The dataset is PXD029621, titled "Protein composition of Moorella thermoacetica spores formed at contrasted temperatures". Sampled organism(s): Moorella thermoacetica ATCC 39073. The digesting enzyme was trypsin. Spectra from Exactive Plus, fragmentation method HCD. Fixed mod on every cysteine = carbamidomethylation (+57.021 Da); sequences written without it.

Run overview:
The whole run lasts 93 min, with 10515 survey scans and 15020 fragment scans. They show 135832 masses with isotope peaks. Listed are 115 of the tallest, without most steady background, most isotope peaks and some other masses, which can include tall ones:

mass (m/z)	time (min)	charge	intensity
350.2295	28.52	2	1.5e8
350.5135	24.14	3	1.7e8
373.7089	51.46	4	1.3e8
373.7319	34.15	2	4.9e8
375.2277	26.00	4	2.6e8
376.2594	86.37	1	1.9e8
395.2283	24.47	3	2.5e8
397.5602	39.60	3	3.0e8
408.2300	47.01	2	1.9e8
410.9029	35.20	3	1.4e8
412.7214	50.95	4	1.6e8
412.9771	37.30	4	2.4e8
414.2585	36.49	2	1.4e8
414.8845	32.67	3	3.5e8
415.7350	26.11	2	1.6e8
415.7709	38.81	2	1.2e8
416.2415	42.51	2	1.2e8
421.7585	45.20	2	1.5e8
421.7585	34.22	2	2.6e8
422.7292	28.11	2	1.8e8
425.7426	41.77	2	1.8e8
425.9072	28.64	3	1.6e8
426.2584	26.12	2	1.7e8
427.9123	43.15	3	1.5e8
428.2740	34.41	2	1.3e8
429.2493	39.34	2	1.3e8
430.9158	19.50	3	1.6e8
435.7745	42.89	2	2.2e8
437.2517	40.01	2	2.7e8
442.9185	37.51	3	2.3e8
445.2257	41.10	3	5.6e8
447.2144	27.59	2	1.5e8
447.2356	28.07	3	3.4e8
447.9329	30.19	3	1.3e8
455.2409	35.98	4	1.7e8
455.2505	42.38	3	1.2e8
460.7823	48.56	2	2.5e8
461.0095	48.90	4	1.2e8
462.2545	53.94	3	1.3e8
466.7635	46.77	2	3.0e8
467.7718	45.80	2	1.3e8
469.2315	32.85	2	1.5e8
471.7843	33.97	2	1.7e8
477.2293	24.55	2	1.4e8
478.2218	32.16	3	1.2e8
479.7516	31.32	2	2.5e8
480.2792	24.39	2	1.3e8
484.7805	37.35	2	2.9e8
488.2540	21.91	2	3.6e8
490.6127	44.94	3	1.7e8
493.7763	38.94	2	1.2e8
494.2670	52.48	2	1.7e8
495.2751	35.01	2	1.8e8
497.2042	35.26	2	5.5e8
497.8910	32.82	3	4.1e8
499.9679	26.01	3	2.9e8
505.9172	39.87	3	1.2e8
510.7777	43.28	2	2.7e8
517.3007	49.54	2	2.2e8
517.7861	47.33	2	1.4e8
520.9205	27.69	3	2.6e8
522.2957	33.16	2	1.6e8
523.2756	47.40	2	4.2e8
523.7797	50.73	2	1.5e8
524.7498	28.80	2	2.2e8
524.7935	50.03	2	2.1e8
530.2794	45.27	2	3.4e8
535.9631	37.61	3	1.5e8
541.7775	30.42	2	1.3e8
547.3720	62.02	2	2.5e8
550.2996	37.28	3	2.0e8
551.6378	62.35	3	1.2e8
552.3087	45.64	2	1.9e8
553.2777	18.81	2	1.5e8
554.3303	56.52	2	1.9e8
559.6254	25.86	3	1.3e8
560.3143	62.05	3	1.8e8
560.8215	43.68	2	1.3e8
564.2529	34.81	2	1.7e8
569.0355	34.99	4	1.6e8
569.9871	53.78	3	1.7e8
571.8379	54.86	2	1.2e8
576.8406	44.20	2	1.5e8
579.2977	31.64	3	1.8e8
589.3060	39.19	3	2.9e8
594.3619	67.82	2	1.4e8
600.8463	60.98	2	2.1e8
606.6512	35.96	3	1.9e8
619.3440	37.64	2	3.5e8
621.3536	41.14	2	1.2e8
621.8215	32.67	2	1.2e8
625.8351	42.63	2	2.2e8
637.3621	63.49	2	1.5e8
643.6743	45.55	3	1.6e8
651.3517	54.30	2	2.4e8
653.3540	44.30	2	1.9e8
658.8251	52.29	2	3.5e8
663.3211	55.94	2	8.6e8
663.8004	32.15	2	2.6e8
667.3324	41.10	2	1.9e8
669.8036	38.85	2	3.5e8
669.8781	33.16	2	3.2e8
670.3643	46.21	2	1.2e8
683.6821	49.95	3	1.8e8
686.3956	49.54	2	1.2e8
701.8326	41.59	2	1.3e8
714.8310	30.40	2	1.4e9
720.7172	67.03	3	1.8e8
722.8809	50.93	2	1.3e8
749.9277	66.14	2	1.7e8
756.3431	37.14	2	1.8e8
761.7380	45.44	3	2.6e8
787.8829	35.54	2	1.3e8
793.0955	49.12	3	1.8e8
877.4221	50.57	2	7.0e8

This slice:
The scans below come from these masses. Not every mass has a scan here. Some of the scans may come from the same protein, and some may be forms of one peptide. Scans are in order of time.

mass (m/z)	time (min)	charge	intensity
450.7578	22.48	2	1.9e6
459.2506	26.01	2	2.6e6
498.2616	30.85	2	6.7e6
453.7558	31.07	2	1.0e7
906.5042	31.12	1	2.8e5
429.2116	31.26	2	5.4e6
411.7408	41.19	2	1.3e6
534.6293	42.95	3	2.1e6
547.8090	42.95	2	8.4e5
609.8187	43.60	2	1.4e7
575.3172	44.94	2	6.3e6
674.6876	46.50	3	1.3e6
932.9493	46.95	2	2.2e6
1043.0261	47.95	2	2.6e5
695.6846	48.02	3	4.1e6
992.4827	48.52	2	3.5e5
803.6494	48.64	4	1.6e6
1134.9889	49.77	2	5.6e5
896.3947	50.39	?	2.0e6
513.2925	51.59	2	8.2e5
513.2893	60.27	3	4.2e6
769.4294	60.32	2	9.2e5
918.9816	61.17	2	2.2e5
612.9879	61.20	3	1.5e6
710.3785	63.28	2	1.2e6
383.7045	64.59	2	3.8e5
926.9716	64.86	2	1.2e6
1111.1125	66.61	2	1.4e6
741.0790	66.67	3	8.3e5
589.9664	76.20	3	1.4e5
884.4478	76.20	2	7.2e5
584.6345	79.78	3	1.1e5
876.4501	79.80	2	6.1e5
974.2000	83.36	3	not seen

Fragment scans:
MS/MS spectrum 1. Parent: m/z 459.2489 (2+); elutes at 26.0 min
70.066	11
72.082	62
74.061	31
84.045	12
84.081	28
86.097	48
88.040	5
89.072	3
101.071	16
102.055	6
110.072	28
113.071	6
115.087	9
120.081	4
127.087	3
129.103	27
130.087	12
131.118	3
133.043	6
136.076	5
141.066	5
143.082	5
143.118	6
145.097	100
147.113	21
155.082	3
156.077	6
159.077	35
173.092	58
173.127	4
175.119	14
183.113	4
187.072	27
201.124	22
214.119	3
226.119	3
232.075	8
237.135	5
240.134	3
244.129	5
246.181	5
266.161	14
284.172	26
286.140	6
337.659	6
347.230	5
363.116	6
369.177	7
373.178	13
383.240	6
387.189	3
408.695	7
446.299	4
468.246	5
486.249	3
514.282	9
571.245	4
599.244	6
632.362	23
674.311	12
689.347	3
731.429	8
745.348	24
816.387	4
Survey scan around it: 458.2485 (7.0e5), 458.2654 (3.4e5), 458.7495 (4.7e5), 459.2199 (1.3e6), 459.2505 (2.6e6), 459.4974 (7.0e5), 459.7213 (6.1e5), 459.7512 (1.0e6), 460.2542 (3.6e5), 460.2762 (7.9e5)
Annotation:
72.082  immonium V
74.061  immonium T
84.045  immonium E-H2O
84.081  immonium K-NH3
88.040  a(1)
102.055  immonium E
129.103  y(1)-H2O
130.087  y(1)-NH3
147.113  y(1)
159.077  a(2)
187.072  b(2)
246.181  y(2)
286.140  b(3)
347.230  y(3)
387.189  internal GEVT
446.299  y(4)
632.362  y(6)
731.429  y(7)
Top hit: DAVGEVTVK 99%

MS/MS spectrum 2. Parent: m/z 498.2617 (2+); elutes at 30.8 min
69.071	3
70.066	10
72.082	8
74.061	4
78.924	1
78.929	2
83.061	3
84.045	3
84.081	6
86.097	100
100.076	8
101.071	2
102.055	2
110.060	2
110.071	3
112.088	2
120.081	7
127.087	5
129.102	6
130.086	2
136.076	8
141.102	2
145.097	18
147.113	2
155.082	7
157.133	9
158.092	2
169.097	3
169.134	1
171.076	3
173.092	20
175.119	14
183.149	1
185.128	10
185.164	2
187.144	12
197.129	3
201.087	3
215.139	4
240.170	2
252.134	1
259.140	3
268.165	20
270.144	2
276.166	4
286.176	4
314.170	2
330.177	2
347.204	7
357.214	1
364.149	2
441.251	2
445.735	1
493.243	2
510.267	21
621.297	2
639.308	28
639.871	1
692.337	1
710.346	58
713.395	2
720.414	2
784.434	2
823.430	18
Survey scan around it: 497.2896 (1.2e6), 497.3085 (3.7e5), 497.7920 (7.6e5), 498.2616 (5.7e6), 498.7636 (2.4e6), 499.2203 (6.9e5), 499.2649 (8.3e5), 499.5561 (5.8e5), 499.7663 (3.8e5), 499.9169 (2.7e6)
Annotation:
74.061  immonium T
84.045  immonium E-H2O
86.097  immonium L/I
102.055  immonium E
112.088  immonium R-NH3
136.076  immonium Y
145.097  a(2)
155.082  b(2)-H2O
157.133  internal IA-CO
158.092  y(1)-NH3
173.092  b(2)
175.119  y(1)
185.128  internal IA
187.144  internal TI-CO
197.129  internal TI-H2O
201.087  internal AE
215.139  internal TI
259.140  y(2)-NH3
268.165  b(3)-H2O
276.166  y(2)
286.176  b(3)
314.170  internal IAE
330.177  y(3)-NH3
347.204  y(3)
357.214  b(4)
364.149  internal AEY
493.243  y(4)-NH3
510.267  y(4)
621.297  y(5)-H2O
639.308  y(5)
692.337  y(6)-H2O
710.346  y(6)
823.430  y(7)
Top hit: ATIAEYATR 99%

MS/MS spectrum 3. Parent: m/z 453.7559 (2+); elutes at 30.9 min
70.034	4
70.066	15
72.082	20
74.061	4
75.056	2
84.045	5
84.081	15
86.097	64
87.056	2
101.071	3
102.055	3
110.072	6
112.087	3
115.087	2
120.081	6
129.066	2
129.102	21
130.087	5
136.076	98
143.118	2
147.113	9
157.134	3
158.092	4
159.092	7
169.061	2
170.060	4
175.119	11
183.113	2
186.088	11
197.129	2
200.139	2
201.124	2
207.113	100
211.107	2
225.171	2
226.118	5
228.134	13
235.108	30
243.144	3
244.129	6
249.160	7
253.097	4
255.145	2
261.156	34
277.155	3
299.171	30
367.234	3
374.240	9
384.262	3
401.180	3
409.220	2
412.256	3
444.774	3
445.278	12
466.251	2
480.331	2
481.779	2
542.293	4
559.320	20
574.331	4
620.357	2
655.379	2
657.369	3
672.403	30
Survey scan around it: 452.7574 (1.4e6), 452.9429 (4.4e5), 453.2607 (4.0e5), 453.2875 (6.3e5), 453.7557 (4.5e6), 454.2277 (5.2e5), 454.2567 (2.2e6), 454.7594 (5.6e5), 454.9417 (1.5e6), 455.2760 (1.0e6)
Annotation:
84.081  immonium K-NH3
86.097  immonium L/I
87.056  immonium N
129.102  y(1)-H2O
130.087  y(1)-NH3
136.076  immonium Y
147.113  y(1)
158.092  internal NA-CO
186.088  internal NA
200.139  internal LN-CO
207.113  a(2)
228.134  internal LN
235.108  b(2)
243.144  y(2)-H2O
244.129  y(2)-NH3
249.160  internal YL-CO
261.156  y(2)
277.155  internal YL
299.171  internal LNA
374.240  y(3)
412.256  internal LNAI
445.278  y(4)
542.293  y(5)-NH3
559.320  y(5)
655.379  y(6)-NH3
672.403  y(6)
Top hit: AYLNAINK 99%

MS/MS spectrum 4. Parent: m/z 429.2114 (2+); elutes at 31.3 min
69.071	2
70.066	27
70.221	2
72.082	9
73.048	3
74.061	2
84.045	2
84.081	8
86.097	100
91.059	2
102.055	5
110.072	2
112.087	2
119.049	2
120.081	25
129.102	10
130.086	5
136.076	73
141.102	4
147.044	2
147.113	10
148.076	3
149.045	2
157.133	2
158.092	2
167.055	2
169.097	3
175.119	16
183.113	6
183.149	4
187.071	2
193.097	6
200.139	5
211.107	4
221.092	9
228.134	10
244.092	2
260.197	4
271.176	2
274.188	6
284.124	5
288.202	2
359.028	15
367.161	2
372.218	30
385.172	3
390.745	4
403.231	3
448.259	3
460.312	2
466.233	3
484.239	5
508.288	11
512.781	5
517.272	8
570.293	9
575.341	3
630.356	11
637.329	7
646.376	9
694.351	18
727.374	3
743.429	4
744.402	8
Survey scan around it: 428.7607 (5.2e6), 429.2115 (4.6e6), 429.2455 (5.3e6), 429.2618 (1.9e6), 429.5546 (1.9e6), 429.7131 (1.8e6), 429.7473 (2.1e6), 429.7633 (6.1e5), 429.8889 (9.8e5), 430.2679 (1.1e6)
Annotation:
84.045  immonium E-H2O
86.097  immonium L/I
102.055  immonium E
112.087  immonium R-NH3
136.076  immonium Y
158.092  y(1)-NH3
175.119  y(1)
187.071  internal GE
193.097  a(2)
221.092  b(2)
244.092  internal GEG
271.176  y(2)-NH3
288.202  y(2)
508.288  y(4)
637.329  y(5)
694.351  y(6)
Top hit: YGEGYLR 99%
Probable co-eluting peptide: LPADTVIK/2 at m/z 428.76, with y(1) 147.113, y(2) 260.197, y(4) 460.312, y(5) 575.341, y(6) 646.376, y(7) 743.429

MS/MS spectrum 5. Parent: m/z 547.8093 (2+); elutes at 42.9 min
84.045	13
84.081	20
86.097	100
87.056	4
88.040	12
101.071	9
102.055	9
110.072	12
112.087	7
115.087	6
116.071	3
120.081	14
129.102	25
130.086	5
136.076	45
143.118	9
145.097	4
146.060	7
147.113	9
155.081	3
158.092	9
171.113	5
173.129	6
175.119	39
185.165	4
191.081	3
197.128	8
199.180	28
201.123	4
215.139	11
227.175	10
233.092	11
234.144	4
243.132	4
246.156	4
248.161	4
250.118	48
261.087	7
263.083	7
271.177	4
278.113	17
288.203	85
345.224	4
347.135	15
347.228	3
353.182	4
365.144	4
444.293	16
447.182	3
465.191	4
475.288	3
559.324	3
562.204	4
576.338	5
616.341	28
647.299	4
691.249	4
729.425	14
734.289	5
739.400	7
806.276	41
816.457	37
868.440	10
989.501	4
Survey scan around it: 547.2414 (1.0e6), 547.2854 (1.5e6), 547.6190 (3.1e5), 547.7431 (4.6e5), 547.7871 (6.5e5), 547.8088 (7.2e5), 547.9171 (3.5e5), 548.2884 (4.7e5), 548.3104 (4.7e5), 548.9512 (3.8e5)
Annotation:
84.045  immonium E-H2O
84.081  immonium K-NH3
86.097  immonium L/I
102.055  immonium E
129.102  y(1)-H2O
130.086  y(1)-NH3
136.076  immonium Y
147.113  y(1)
199.180  a(2)
227.175  b(2)
234.144  y(2)
347.228  y(3)
475.288  y(5)
576.338  y(6)
739.400  y(7)
868.440  y(8)
Top hit: LLEYTGALSK 99%
Probable co-eluting peptide: NYSIGDVVAR/2 at m/z 547.29, with y(1) 175.119, y(2) 246.156, b(2) 278.113, y(3) 345.224, b(3) 365.144, y(4) 444.293, y(6) 616.341, y(7) 729.425, y(8) 816.457

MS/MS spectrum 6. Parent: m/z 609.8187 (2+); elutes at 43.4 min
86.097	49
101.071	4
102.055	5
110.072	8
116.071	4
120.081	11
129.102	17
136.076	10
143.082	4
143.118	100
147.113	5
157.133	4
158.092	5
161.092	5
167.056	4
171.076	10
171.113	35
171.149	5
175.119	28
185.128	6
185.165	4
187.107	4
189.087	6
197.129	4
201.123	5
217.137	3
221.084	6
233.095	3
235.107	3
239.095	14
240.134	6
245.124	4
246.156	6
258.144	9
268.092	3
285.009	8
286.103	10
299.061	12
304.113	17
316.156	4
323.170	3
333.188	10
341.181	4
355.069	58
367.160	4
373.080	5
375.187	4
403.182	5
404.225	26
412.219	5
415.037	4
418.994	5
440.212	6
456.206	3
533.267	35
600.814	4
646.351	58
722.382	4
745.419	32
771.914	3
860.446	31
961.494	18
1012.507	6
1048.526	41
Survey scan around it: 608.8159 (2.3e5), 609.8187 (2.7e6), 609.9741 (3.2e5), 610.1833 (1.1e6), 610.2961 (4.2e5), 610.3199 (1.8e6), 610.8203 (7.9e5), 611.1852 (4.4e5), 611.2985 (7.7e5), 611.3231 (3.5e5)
Annotation:
86.097  immonium L/I
102.055  immonium E
143.118  a(2)
158.092  y(1)-NH3
161.092  internal ST-CO
171.076  internal ST-H2O
171.113  b(2)
175.119  y(1)
189.087  internal ST
201.123  internal IS
240.134  b(3)-H2O
246.156  y(2)
258.144  b(3)
286.103  internal STD-H2O
304.113  internal STD
333.188  y(3)
341.181  b(4)-H2O
403.182  internal STDV
404.225  y(4)
456.206  b(5)-H2O
533.267  y(5)
600.814  prec-H2O++
646.351  y(6)
745.419  y(7)
860.446  y(8)
961.494  y(9)
1048.526  y(10)
Top hit: GISTDVLEASAR 99%

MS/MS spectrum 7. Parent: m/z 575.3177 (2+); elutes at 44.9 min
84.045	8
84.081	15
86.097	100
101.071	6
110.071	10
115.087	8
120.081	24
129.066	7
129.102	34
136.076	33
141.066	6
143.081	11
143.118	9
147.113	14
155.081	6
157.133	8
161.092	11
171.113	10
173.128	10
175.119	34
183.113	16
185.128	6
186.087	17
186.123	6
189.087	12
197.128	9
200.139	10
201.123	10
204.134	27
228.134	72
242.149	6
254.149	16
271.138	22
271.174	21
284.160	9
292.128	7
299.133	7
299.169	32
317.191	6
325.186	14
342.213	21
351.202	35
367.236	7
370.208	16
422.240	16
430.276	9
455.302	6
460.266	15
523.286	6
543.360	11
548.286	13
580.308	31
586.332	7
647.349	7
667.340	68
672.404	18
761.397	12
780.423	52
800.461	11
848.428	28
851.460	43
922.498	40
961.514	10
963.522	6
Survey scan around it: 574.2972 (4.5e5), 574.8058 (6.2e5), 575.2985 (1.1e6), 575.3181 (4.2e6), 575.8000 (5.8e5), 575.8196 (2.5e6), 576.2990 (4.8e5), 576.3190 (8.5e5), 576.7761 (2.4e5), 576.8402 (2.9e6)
Annotation:
84.081  immonium K-NH3
86.097  immonium L/I
101.071  a(2)
115.087  internal AA-CO
120.081  immonium F
129.066  b(2)
129.102  y(1)-H2O
143.081  internal AA
143.118  internal VA-CO
147.113  y(1)
157.133  internal AL-CO
171.113  internal VA
173.128  internal LS-CO
183.113  internal LS-H2O
185.128  internal AL
186.123  y(2)-H2O
200.139  a(3)
201.123  internal LS
204.134  y(2)
228.134  b(3)
242.149  internal VAA
271.174  a(4)
299.169  b(4)
342.213  a(5)
351.202  y(3)
370.208  b(5)
422.240  y(4)
523.286  y(5)
580.308  y(6)
667.340  y(7)
780.423  y(8)
851.460  y(9)
922.498  y(10)
Top hit: AGVAALSGTAFGK 99%

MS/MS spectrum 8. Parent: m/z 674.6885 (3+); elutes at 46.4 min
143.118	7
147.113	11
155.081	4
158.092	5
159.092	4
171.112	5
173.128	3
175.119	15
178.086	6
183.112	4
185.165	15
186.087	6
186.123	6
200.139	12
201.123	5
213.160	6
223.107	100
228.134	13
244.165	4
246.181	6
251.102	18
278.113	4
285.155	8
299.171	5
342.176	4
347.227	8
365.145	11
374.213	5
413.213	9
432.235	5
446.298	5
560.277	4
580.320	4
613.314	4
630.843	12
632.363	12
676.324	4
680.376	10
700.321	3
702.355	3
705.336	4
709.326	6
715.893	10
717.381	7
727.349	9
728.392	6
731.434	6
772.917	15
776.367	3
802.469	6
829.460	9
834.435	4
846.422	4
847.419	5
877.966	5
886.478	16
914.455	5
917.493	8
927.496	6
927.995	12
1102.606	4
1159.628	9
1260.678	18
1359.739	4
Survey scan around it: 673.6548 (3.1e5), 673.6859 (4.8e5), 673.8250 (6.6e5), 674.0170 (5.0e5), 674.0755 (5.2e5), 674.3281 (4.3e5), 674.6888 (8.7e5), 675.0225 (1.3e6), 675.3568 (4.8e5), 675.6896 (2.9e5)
Against scan 1, the neutral mass is about 1104.56 Da heavier. Recurring here: scan 1's y(1), y(2), y(3), y(4), y(6) and y(7).
Annotation:
143.118  internal AV-CO
147.113  y(1)
158.092  internal NA-CO
171.112  internal AV
173.128  internal VT-CO
183.112  internal VT-H2O
186.087  internal NA
186.123  internal GK
200.139  internal NL-CO
201.123  internal VT
223.107  a(2)
228.134  internal NL
246.181  y(2)
251.102  b(2)
278.113  internal YN
285.155  internal NAV
299.171  internal LNA
342.176  internal NLN
347.227  y(3)
365.145  b(3)
413.213  internal NLNA
446.298  y(4)
580.320  y(12)++
630.843  y(13)++
632.363  y(6)
680.376  y(14)++
715.893  y(15)++
731.434  y(7)
772.917  y(16)++
802.469  y(8)
829.460  y(17)++
877.966  y(18)-NH3++
886.478  y(18)++
917.493  y(9)
1102.606  y(11)
1159.628  y(12)
1260.678  y(13)
1359.739  y(14)
Top hit: SYNLNAVTGGKDAVGEVTVK 99%

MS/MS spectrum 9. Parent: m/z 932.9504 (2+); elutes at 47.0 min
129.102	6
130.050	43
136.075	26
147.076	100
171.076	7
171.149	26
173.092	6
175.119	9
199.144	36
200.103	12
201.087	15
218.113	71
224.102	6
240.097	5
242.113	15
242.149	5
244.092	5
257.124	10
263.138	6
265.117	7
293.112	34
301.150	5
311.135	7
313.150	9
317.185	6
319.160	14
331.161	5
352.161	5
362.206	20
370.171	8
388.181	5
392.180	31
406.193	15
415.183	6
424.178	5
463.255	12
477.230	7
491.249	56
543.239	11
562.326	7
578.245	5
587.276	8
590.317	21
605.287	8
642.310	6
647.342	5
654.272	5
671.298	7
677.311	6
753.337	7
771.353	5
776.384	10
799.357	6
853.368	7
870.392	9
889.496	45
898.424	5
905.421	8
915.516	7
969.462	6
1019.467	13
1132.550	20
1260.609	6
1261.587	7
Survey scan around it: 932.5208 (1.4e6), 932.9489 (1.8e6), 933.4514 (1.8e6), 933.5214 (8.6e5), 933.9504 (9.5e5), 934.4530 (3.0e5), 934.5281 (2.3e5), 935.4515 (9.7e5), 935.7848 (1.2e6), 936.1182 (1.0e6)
Annotation:
130.050  y(1)-NH3
136.075  immonium Y
147.076  y(1)
171.149  a(2)
173.092  internal TA
199.144  b(2)
200.103  y(2)-H2O
201.087  y(2)-NH3
218.113  y(2)
242.149  internal LQ
244.092  internal EN
257.124  internal QQ
263.138  internal VY
265.117  internal YE-CO
293.112  internal YE
301.150  y(3)-H2O
319.160  y(3)
331.161  internal ASTA
362.206  b(3)
388.181  y(4)-H2O
392.180  internal VYE
406.193  y(4)
415.183  internal EVGE
463.255  a(4)
477.230  y(5)
491.249  b(4)
562.326  a(5)
587.276  y(6)-H2O
590.317  b(5)
605.287  y(6)
647.342  b(6)
776.384  b(7)
905.421  b(8)
1019.467  b(9)
1132.550  b(10)
1260.609  b(11)
Top hit: VVYEVGEENLQQASTAQ 99%

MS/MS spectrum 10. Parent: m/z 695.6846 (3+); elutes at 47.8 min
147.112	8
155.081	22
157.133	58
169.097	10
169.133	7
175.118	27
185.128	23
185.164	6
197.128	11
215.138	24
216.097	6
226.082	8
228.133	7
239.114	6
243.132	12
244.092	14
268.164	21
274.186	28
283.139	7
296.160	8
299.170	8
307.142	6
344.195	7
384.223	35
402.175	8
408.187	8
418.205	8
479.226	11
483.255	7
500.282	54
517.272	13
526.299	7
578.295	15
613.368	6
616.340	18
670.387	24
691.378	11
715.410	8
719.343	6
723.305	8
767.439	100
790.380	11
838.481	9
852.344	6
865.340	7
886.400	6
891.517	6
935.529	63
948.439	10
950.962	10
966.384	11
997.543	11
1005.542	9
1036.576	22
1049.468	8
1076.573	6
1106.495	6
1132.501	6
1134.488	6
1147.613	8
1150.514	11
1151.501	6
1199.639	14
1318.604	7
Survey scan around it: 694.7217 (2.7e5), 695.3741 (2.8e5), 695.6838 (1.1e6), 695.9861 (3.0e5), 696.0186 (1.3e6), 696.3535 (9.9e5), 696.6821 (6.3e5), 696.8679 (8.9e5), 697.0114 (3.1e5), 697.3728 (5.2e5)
Annotation:
155.081  internal PG
157.133  a(2)
169.097  internal PA
175.118  y(1)
185.128  b(2)
216.097  internal NE-CO
226.082  internal NE-H2O
228.133  internal LN
239.114  internal TH
244.092  internal NE
268.164  internal PGL
274.186  y(2)
299.170  b(3)
384.223  y(7)++
402.175  internal YTH
483.255  y(4)-NH3
500.282  y(4)
613.368  y(5)
670.387  y(6)
767.439  y(7)
838.481  y(8)
886.400  b(8)
935.529  y(9)
950.962  y(17)++
1036.576  y(10)
1049.468  b(9)
1132.501  b(10)-H2O
1150.514  b(10)
1199.639  y(11)
1318.604  b(12)
Top hit: ALNEGYTHYTPAPGLPEVR 99%

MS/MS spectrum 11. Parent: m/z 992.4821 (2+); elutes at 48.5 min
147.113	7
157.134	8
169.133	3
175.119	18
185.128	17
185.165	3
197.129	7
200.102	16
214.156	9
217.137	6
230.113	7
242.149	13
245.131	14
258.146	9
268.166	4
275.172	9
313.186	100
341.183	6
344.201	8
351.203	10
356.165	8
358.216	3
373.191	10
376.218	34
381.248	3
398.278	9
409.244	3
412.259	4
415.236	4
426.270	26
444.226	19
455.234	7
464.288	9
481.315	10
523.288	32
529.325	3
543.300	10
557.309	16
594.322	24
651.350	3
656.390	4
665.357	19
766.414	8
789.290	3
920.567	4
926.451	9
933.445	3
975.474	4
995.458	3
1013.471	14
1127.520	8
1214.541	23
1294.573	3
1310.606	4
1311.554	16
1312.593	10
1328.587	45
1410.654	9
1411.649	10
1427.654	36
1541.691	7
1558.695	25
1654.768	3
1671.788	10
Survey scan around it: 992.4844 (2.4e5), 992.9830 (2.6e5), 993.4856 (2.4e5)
Annotation:
147.113  y(1)
157.134  a(2)
185.128  b(2)
200.102  internal AQ
214.156  internal QL-CO
217.137  internal LM-CO
230.113  internal TQ
242.149  internal QL
245.131  internal LM
258.146  y(2)-NH3
275.172  y(2)
313.186  b(3)
344.201  internal LMV
373.191  internal QLM
376.218  y(3)
398.278  a(4)
409.244  b(4)-NH3
426.270  b(4)
444.226  internal AQLM
523.288  y(4)
557.309  b(5)
594.322  y(5)
656.390  b(6)
665.357  y(6)
766.414  y(7)
926.451  y(8)
995.458  y(9)-H2O
1013.471  y(9)
1127.520  y(10)
1214.541  y(11)
1311.554  y(12)-NH3
1328.587  y(12)
1427.654  y(13)
1541.691  y(14)-NH3
1558.695  y(14)
1654.768  y(15)-NH3
1671.788  y(15)
Top hit: IAQLMVNSNSCTAAFTQK 99%

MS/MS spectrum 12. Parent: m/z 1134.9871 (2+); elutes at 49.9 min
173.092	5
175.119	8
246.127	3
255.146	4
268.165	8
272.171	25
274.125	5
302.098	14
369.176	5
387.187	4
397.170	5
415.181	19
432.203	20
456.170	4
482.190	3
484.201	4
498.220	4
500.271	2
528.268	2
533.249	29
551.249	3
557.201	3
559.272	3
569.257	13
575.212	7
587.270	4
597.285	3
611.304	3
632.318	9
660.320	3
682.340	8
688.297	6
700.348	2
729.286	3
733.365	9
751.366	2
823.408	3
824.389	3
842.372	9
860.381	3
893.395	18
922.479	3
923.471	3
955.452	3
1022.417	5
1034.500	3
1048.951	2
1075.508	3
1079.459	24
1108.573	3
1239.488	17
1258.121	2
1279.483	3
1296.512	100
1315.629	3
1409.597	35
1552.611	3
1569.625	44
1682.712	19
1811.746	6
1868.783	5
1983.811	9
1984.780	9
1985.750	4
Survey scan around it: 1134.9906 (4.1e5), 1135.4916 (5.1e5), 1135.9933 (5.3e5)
Annotation: no ion series assigned
Top hit: unidentified

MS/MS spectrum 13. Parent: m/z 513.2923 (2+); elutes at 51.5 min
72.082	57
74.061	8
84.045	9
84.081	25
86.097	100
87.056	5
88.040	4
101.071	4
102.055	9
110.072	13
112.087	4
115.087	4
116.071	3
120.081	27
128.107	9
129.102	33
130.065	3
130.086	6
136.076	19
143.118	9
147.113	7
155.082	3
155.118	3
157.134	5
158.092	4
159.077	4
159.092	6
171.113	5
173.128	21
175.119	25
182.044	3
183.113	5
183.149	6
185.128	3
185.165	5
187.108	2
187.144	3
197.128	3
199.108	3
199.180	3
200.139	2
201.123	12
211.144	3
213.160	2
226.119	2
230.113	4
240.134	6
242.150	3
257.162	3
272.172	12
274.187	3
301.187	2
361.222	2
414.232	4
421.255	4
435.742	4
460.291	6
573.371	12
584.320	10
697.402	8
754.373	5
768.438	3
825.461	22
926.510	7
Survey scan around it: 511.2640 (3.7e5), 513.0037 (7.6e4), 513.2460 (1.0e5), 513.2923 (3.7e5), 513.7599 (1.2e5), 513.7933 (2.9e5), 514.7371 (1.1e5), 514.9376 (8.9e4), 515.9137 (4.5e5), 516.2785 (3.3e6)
Annotation:
72.082  immonium V
74.061  immonium T
86.097  immonium L/I
112.087  immonium R-NH3
120.081  immonium F
136.076  immonium Y
157.134  internal AL-CO
158.092  y(1)-NH3
159.077  internal TG
173.128  a(2)
175.119  y(1)
183.113  b(2)-H2O
185.128  internal AL
201.123  b(2)
230.113  internal TGA
240.134  b(3)-H2O
242.150  internal GAL
257.162  y(2)-NH3
274.187  y(2)
421.255  y(3)
584.320  y(4)
697.402  y(5)
768.438  y(6)
825.461  y(7)
926.510  y(8)
Top hit: VTGALYFVR 99%

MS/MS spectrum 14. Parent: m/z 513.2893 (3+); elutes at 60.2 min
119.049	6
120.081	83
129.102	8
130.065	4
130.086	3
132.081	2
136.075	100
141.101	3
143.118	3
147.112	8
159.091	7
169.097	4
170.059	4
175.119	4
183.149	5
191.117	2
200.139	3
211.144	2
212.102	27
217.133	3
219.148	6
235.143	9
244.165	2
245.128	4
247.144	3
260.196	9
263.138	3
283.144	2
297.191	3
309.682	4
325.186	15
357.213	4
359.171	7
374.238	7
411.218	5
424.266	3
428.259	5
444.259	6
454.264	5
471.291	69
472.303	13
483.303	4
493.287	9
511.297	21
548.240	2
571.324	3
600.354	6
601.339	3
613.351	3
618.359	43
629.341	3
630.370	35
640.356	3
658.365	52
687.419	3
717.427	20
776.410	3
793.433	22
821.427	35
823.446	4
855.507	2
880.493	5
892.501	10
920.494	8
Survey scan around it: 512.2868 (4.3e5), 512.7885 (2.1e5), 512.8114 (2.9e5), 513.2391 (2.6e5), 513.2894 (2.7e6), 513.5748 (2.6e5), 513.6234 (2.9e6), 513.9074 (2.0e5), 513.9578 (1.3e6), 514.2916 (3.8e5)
Annotation:
120.081  immonium F
129.102  y(1)-H2O
130.086  y(1)-NH3
136.075  immonium Y
147.112  y(1)
175.119  b(3)-H2O++
183.149  internal PL-CO
211.144  internal PL
212.102  internal PN
217.133  internal FP-CO
235.143  internal YV-CO
245.128  internal FP
247.144  b(5)-H2O++
260.196  y(2)
263.138  internal YV
309.682  y(5)++
325.186  internal PNI
357.213  y(3)-NH3
359.171  internal FPN
374.238  y(3)
411.218  b(7)++
424.266  b(4)
454.264  y(4)-NH3
471.291  y(4)
483.303  a(5)
493.287  b(5)-H2O
511.297  b(5)
618.359  y(5)
630.370  a(6)
640.356  b(6)-H2O
658.365  b(6)
717.427  y(6)
793.433  a(7)
821.427  b(7)
880.493  y(7)
892.501  a(8)
920.494  b(8)
Top hit: RPLGSFYVFPNIK 99%

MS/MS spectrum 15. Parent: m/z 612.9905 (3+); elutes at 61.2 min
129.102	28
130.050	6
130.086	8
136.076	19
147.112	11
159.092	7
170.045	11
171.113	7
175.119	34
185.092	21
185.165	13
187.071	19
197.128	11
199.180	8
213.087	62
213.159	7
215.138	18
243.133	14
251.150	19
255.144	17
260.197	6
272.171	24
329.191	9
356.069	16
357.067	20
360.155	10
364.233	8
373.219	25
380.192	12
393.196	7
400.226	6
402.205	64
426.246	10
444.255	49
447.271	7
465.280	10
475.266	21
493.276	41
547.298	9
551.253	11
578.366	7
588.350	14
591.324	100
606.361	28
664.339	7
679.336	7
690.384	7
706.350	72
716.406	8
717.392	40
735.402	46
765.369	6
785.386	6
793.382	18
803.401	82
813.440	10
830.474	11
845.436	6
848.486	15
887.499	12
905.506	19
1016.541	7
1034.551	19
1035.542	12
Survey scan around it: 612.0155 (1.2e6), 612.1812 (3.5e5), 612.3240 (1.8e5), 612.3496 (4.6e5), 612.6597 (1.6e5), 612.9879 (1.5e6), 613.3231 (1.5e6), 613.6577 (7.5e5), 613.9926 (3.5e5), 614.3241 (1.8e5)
Annotation:
171.113  internal IG
175.119  y(1)
185.092  internal PD-CO
187.071  internal GE
213.087  internal PD
215.138  a(2)
243.133  b(2)
251.150  internal IH
255.144  y(2)-NH3
272.171  y(2)
360.155  internal PDF
364.233  internal IIH
373.219  y(3)
380.192  internal HLE
393.196  y(7)-H2O++
402.205  y(7)++
426.246  y(4)-H2O
444.255  y(4)
465.280  a(4)
475.266  b(4)-H2O
493.276  b(4)
578.366  a(5)
588.350  b(5)-H2O
591.324  y(5)
606.361  b(5)
706.350  y(6)
717.392  b(6)-H2O
735.402  b(6)
785.386  y(7)-H2O
803.401  y(7)
830.474  b(7)-H2O
848.486  b(7)
887.499  b(8)-H2O
905.506  b(8)
1016.541  b(9)-H2O
1034.551  b(9)
Top hit: EIIHLEIGEPDFATPR 99%

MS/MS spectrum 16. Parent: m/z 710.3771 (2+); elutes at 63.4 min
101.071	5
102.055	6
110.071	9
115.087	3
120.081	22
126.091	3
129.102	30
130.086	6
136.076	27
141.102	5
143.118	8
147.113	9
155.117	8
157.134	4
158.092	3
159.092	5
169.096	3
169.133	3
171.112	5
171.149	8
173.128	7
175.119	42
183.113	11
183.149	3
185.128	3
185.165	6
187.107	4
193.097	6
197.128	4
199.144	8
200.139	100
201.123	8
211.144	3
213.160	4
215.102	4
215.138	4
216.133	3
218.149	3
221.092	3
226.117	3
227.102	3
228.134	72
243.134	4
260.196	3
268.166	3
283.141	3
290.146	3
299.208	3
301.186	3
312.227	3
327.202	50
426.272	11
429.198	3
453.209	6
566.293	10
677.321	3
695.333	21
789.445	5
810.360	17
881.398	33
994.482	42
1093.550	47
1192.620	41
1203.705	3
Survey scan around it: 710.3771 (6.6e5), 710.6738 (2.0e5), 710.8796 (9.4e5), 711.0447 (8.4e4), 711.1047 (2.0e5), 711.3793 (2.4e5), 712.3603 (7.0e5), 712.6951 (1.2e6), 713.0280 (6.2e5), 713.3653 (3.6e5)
Annotation:
102.055  immonium E
136.076  immonium Y
157.134  internal LA-CO
158.092  y(1)-NH3
171.149  internal VV-CO
175.119  y(1)
185.128  internal LA
185.165  internal IV-CO
199.144  internal VV
200.139  a(2)
213.160  internal IV
215.138  internal EI-CO
228.134  b(2)
243.134  internal EI
290.146  y(2)
299.208  a(3)
312.227  internal IVV
327.202  b(3)
426.272  b(4)
429.198  internal LADE
453.209  y(3)
566.293  y(4)
677.321  y(5)-H2O
695.333  y(5)
810.360  y(6)
881.398  y(7)
994.482  y(8)
1093.550  y(9)
1192.620  y(10)
Top hit: NIVVLADEIYDR 99%

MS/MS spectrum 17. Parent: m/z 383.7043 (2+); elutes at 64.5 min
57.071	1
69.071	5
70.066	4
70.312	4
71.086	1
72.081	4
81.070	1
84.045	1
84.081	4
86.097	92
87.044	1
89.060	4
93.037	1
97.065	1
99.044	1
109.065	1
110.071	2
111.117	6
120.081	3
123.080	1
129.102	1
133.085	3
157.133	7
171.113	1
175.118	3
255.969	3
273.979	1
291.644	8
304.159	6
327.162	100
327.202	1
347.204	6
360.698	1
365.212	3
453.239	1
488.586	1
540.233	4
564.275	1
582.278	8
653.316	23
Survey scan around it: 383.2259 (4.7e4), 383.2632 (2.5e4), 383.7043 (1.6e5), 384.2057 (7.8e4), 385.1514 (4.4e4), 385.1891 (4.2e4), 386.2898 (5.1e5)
Annotation: no ion series assigned
Top hit: no peptide assigned

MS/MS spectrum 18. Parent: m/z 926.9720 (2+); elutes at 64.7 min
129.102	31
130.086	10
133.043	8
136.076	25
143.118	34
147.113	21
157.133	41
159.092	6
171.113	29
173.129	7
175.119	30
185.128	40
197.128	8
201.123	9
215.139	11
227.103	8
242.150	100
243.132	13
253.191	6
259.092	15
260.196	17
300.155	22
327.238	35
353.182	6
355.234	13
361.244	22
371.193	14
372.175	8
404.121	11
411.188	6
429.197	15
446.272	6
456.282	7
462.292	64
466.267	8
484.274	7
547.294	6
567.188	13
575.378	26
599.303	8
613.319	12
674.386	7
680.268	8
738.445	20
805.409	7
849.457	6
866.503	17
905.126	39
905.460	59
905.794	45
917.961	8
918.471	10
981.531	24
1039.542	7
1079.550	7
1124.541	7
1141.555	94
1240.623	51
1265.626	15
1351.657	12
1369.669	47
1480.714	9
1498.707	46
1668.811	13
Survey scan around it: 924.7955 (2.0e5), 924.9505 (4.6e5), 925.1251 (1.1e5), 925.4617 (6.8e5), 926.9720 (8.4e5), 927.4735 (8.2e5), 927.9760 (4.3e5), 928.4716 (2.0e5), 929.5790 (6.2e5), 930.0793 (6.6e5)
Annotation:
129.102  y(1)-H2O
130.086  y(1)-NH3
133.043  immonium C(cam)
136.076  immonium Y
143.118  internal LG-CO
147.113  y(1)
157.133  a(2)
171.113  internal LG
185.128  b(2)
197.128  internal IT-H2O
215.139  internal IT
242.150  b(3)
243.132  internal LE
259.092  internal EE
260.196  y(2)
300.155  internal GLE
327.238  a(4)
355.234  b(4)
361.244  y(3)
372.175  internal LEE
404.121  internal CDQ
429.197  internal GLEE
456.282  a(5)
462.292  y(4)
466.267  b(5)-H2O
484.274  b(5)
567.188  internal CDQY
575.378  y(5)
613.319  b(6)
738.445  y(6)
866.503  y(7)
917.961  prec-H2O++
918.471  prec-H2O++ iso1
981.531  y(8)
1141.555  y(9)
1240.623  y(10)
1351.657  y(11)-H2O
1369.669  y(11)
1498.707  y(12)
1668.811  y(14)
Top hit: ALGLEEVCDQYITTLK 99%

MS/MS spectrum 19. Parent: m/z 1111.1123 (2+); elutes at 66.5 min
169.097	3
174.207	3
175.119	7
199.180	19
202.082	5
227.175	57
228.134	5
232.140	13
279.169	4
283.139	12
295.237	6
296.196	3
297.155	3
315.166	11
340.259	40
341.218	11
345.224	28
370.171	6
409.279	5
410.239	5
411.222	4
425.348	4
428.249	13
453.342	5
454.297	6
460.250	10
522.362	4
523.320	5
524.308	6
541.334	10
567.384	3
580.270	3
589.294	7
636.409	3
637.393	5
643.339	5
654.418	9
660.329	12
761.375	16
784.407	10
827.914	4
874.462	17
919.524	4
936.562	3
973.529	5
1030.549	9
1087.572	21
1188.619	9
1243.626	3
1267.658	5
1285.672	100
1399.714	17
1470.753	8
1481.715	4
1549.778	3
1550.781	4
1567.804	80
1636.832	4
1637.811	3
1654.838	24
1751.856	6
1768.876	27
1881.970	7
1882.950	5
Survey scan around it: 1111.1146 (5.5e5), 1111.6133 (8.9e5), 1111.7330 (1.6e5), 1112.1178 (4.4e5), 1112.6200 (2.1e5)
Annotation:
169.097  internal PA
175.119  y(1)
199.180  a(2)
202.082  internal NS
227.175  b(2)
228.134  internal IN
232.140  y(2)
283.139  internal PAN
297.155  internal INS-H2O
315.166  internal INS
340.259  b(3)
341.218  internal IIN
345.224  y(3)
370.171  internal NSPA
425.348  a(4)
428.249  internal IINS
453.342  b(4)
460.250  y(4)
567.384  b(5)
589.294  y(5)
636.409  b(6)-H2O
637.393  b(6)-NH3
643.339  y(13)++
654.418  b(6)
660.329  y(6)
761.375  y(7)
784.407  y(16)++
827.914  y(17)++
874.462  y(8)
919.524  b(9)-NH3
973.529  y(9)
1030.549  y(10)
1087.572  y(11)
1188.619  y(12)
1267.658  y(13)-H2O
1285.672  y(13)
1399.714  y(14)
1470.753  y(15)
1550.781  y(16)-NH3
1567.804  y(16)
1636.832  y(17)-H2O
1637.811  y(17)-NH3
1654.838  y(17)
1751.856  y(18)-NH3
1768.876  y(18)
1881.970  y(19)
Top hit: LLIINSPANPTGGVLTAEDIGR 50%; else LLILNSPANPTGGVLTAEDIGR 50%
Mass alone cannot separate the I and L versions.

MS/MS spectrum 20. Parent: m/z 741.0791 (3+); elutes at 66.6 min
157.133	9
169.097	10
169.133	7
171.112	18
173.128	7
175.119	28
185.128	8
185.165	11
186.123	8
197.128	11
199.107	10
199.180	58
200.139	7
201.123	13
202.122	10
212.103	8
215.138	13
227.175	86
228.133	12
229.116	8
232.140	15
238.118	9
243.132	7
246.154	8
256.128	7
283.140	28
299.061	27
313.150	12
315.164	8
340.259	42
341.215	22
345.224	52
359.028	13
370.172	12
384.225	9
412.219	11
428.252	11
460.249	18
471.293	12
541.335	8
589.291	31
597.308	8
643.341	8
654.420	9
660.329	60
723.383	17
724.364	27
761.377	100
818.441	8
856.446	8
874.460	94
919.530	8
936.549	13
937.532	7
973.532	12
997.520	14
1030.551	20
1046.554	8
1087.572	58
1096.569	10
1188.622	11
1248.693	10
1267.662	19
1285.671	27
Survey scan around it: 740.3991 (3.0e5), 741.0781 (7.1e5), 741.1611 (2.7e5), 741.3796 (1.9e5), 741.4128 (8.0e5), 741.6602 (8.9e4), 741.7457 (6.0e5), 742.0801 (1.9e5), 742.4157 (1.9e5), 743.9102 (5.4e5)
Annotation:
169.097  internal PA
171.112  internal IG
175.119  y(1)
197.128  internal LT-H2O
199.107  internal PT
199.180  a(2)
200.139  internal IN-CO
201.123  internal DI-CO
212.103  internal NP
215.138  internal LT
227.175  b(2)
228.133  internal IN
229.116  internal DI
232.140  y(2)
238.118  internal SPA-H2O
256.128  internal SPA
283.140  internal PAN
313.150  internal NPT
315.164  internal INS
340.259  b(3)
341.215  internal IIN
345.224  y(3)
370.172  internal NSPA
412.219  internal INSP
428.252  internal IINS
460.249  y(4)
589.291  y(5)
643.341  y(13)++
654.420  b(6)
660.329  y(6)
761.377  y(7)
856.446  y(8)-H2O
874.460  y(8)
919.530  b(9)-NH3
936.549  b(9)
973.532  y(9)
1030.551  y(10)
1087.572  y(11)
1188.622  y(12)
1248.693  b(13)
1267.662  y(13)-H2O
1285.671  y(13)
Top hit: LLIINSPANPTGGVLTAEDIGR 50%; else LLILNSPANPTGGVLTAEDIGR 50%
Mass alone cannot separate the I and L versions.

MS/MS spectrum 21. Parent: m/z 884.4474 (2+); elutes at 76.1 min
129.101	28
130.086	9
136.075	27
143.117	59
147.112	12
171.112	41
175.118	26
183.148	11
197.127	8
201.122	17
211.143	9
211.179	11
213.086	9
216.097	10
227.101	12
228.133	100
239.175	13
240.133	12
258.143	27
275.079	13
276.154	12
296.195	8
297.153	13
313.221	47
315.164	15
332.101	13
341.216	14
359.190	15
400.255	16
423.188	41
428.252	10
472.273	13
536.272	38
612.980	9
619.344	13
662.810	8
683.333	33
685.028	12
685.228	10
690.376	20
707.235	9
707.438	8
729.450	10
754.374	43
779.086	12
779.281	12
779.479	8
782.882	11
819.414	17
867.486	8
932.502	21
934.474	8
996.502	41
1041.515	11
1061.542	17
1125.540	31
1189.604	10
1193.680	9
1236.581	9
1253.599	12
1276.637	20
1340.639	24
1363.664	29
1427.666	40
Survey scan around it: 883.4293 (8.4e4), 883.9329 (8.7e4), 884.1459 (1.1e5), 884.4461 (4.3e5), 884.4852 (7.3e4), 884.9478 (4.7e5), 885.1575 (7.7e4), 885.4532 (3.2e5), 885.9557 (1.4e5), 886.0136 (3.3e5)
Annotation:
129.101  y(1)-H2O
130.086  y(1)-NH3
143.117  a(2)
147.112  y(1)
171.112  b(2)
201.122  internal LS
216.097  internal SQ
228.133  b(3)
258.143  y(2)-H2O
276.154  y(2)
313.221  a(4)
341.216  b(4)
359.190  y(3)-CH4SO
400.255  a(5)
423.188  y(3)
428.252  b(5)
472.273  y(4)-CH4SO
536.272  y(4)
619.344  y(5)-CH4SO
683.333  y(5)
690.376  y(6)-CH4SO
754.374  y(6)
932.502  y(8)-CH4SO
996.502  y(8)
1061.542  y(9)-CH4SO
1125.540  y(9)
1189.604  y(10)-CH4SO
1236.581  y(10)-NH3
1253.599  y(10)
1276.637  y(11)-CH4SO
1340.639  y(11)
1363.664  y(12)-CH4SO
1427.666  y(12)
Top hit: GLGLSSQELEAFLM(ox)EK 99%

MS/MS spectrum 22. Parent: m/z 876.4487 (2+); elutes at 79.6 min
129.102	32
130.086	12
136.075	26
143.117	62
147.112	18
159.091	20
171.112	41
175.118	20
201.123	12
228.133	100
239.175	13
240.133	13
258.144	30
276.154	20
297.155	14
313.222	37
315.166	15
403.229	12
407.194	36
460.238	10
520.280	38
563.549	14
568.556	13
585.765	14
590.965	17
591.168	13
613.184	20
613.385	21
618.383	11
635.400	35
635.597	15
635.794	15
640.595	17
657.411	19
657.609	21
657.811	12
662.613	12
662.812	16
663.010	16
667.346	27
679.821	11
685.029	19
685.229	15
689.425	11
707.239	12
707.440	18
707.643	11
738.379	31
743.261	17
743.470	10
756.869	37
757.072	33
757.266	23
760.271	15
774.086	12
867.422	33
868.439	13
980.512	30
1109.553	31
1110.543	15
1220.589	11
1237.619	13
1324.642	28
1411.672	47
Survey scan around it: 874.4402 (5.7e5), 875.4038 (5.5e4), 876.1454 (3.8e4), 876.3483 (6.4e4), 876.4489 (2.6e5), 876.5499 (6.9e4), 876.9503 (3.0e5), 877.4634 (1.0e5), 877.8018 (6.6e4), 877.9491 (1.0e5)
Relative to scan 21, the neutral mass is about 16.00 Da lighter. Recurring here: that scan's b(2), b(3), y(1) and y(2). Shifted by that mass: scan 21's y(3) to 407.194, y(4) to 520.280, y(5) to 667.346, y(6) to 738.379, y(8) to 980.512.
Annotation:
129.102  y(1)-H2O
130.086  y(1)-NH3
143.117  a(2)
147.112  y(1)
171.112  b(2)
201.123  internal LS
228.133  b(3)
258.144  y(2)-H2O
276.154  y(2)
407.194  y(3)
520.280  y(4)
667.346  y(5)
738.379  y(6)
867.422  y(7)
868.439  b(9)-NH3
980.512  y(8)
1109.553  y(9)
1220.589  y(10)-NH3
1237.619  y(10)
1324.642  y(11)
1411.672  y(12)
Top hit: GLGLSSQELEAFLMEK 99%

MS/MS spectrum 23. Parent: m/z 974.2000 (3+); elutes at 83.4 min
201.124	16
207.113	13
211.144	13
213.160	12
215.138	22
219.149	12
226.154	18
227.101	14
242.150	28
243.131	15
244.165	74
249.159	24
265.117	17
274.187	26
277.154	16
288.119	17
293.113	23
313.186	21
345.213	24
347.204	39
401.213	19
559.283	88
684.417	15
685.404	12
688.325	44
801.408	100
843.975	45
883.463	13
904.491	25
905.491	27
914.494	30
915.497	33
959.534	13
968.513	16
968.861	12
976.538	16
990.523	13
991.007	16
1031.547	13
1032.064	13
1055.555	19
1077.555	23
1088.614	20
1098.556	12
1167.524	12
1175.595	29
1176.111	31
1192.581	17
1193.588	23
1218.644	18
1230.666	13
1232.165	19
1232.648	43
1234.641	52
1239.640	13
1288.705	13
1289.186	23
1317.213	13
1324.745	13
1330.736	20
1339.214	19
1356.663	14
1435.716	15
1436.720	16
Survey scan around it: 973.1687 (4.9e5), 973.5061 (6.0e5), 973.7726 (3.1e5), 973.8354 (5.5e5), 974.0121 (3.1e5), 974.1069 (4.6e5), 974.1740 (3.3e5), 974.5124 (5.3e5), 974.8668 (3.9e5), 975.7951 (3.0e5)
Annotation:
226.154  y(2)-H2O
242.150  internal LAG
244.165  y(2)
345.213  y(3)
843.975  y(15)++
883.463  b(15)++
968.513  prec-NH3+++
990.523  b(17)++
1175.595  b(21)++
1234.641  b(11)
1288.705  b(23)++
1339.214  b(24)++
Top hit: AVPLPIREENDFRLDVDELAGLITPK 90%

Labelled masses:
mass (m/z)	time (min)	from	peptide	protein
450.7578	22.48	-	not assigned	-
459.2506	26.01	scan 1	DAVGEVTVK	leuA
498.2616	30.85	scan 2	ATIAEYATR	Aminotransferase (Q2RH36)
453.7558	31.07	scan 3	AYLNAINK	leuA
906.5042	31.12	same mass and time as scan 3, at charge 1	AYLNAINK	leuA
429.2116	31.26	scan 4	YGEGYLR	Aminotransferase (Q2RH36)
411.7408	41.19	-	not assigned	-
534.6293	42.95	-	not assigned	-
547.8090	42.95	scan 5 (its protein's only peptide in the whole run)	LLEYTGALSK	lepA (rests on one peptide)
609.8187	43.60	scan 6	GISTDVLEASAR	leuA
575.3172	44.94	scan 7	AGVAALSGTAFGK	Aminotransferase (Q2RH36)
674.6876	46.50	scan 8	SYNLNAVTGGKDAVGEVTVK	leuA
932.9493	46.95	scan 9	VVYEVGEENLQQASTAQ	leuA
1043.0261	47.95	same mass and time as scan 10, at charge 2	ALNEGYTHYTPAPGLPEVR	Aminotransferase (Q2RH36)
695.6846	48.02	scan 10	ALNEGYTHYTPAPGLPEVR	Aminotransferase (Q2RH36)
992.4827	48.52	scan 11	IAQLMVNSNSCTAAFTQK	Aminotransferase (Q2RH36)
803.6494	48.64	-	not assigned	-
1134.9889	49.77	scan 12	not assigned	-
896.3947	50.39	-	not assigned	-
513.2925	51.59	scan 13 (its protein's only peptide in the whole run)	VTGALYFVR	PBS lyase HEAT-like repeat (Q2RI36) (rests on one peptide)
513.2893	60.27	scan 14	RPLGSFYVFPNIK	Aminotransferase (Q2RH36)
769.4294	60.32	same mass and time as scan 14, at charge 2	RPLGSFYVFPNIK	Aminotransferase (Q2RH36)
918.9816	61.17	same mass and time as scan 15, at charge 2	EIIHLEIGEPDFATPR	Aminotransferase (Q2RH36)
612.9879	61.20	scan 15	EIIHLEIGEPDFATPR	Aminotransferase (Q2RH36)
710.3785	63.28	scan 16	NIVVLADEIYDR	Aminotransferase (Q2RH36)
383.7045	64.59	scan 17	not assigned	-
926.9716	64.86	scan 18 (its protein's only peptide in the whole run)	ALGLEEVCDQYITTLK	PilT protein-like protein (Q2RKN4) (rests on one peptide)
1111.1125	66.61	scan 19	LLIINSPANPTGGVLTAEDIGR (I or L uncertain)	Aminotransferase (Q2RH36)
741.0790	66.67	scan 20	LLIINSPANPTGGVLTAEDIGR (I or L uncertain)	Aminotransferase (Q2RH36)
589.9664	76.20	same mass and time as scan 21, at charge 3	GLGLSSQELEAFLM(ox)EK	Aminotransferase (Q2RH36)
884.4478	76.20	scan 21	GLGLSSQELEAFLM(ox)EK	Aminotransferase (Q2RH36)
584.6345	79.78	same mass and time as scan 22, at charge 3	GLGLSSQELEAFLMEK	Aminotransferase (Q2RH36)
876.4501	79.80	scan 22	GLGLSSQELEAFLMEK	Aminotransferase (Q2RH36)
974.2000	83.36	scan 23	AVPLPIREENDFRLDVDELAGLITPK	Aminotransferase (Q2RH36)

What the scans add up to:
- Scans 1, 3, 6, 8 and 9: 5 peptides of 2-isopropylmalate synthase (leuA, Q2RG97). These scans cover residues 450-469 and 481-517 of its 517 residues.
- Scans 2, 4, 7, 10, 11, 14, 15, 16, 19, 20, 21, 22 and 23: 11 peptides of Aminotransferase (Moth_1955, Q2RH36). These scans cover residues 34-49, 58-85, 141-166, 169-190, 199-210, 261-278 and 319-367 of its 392 residues.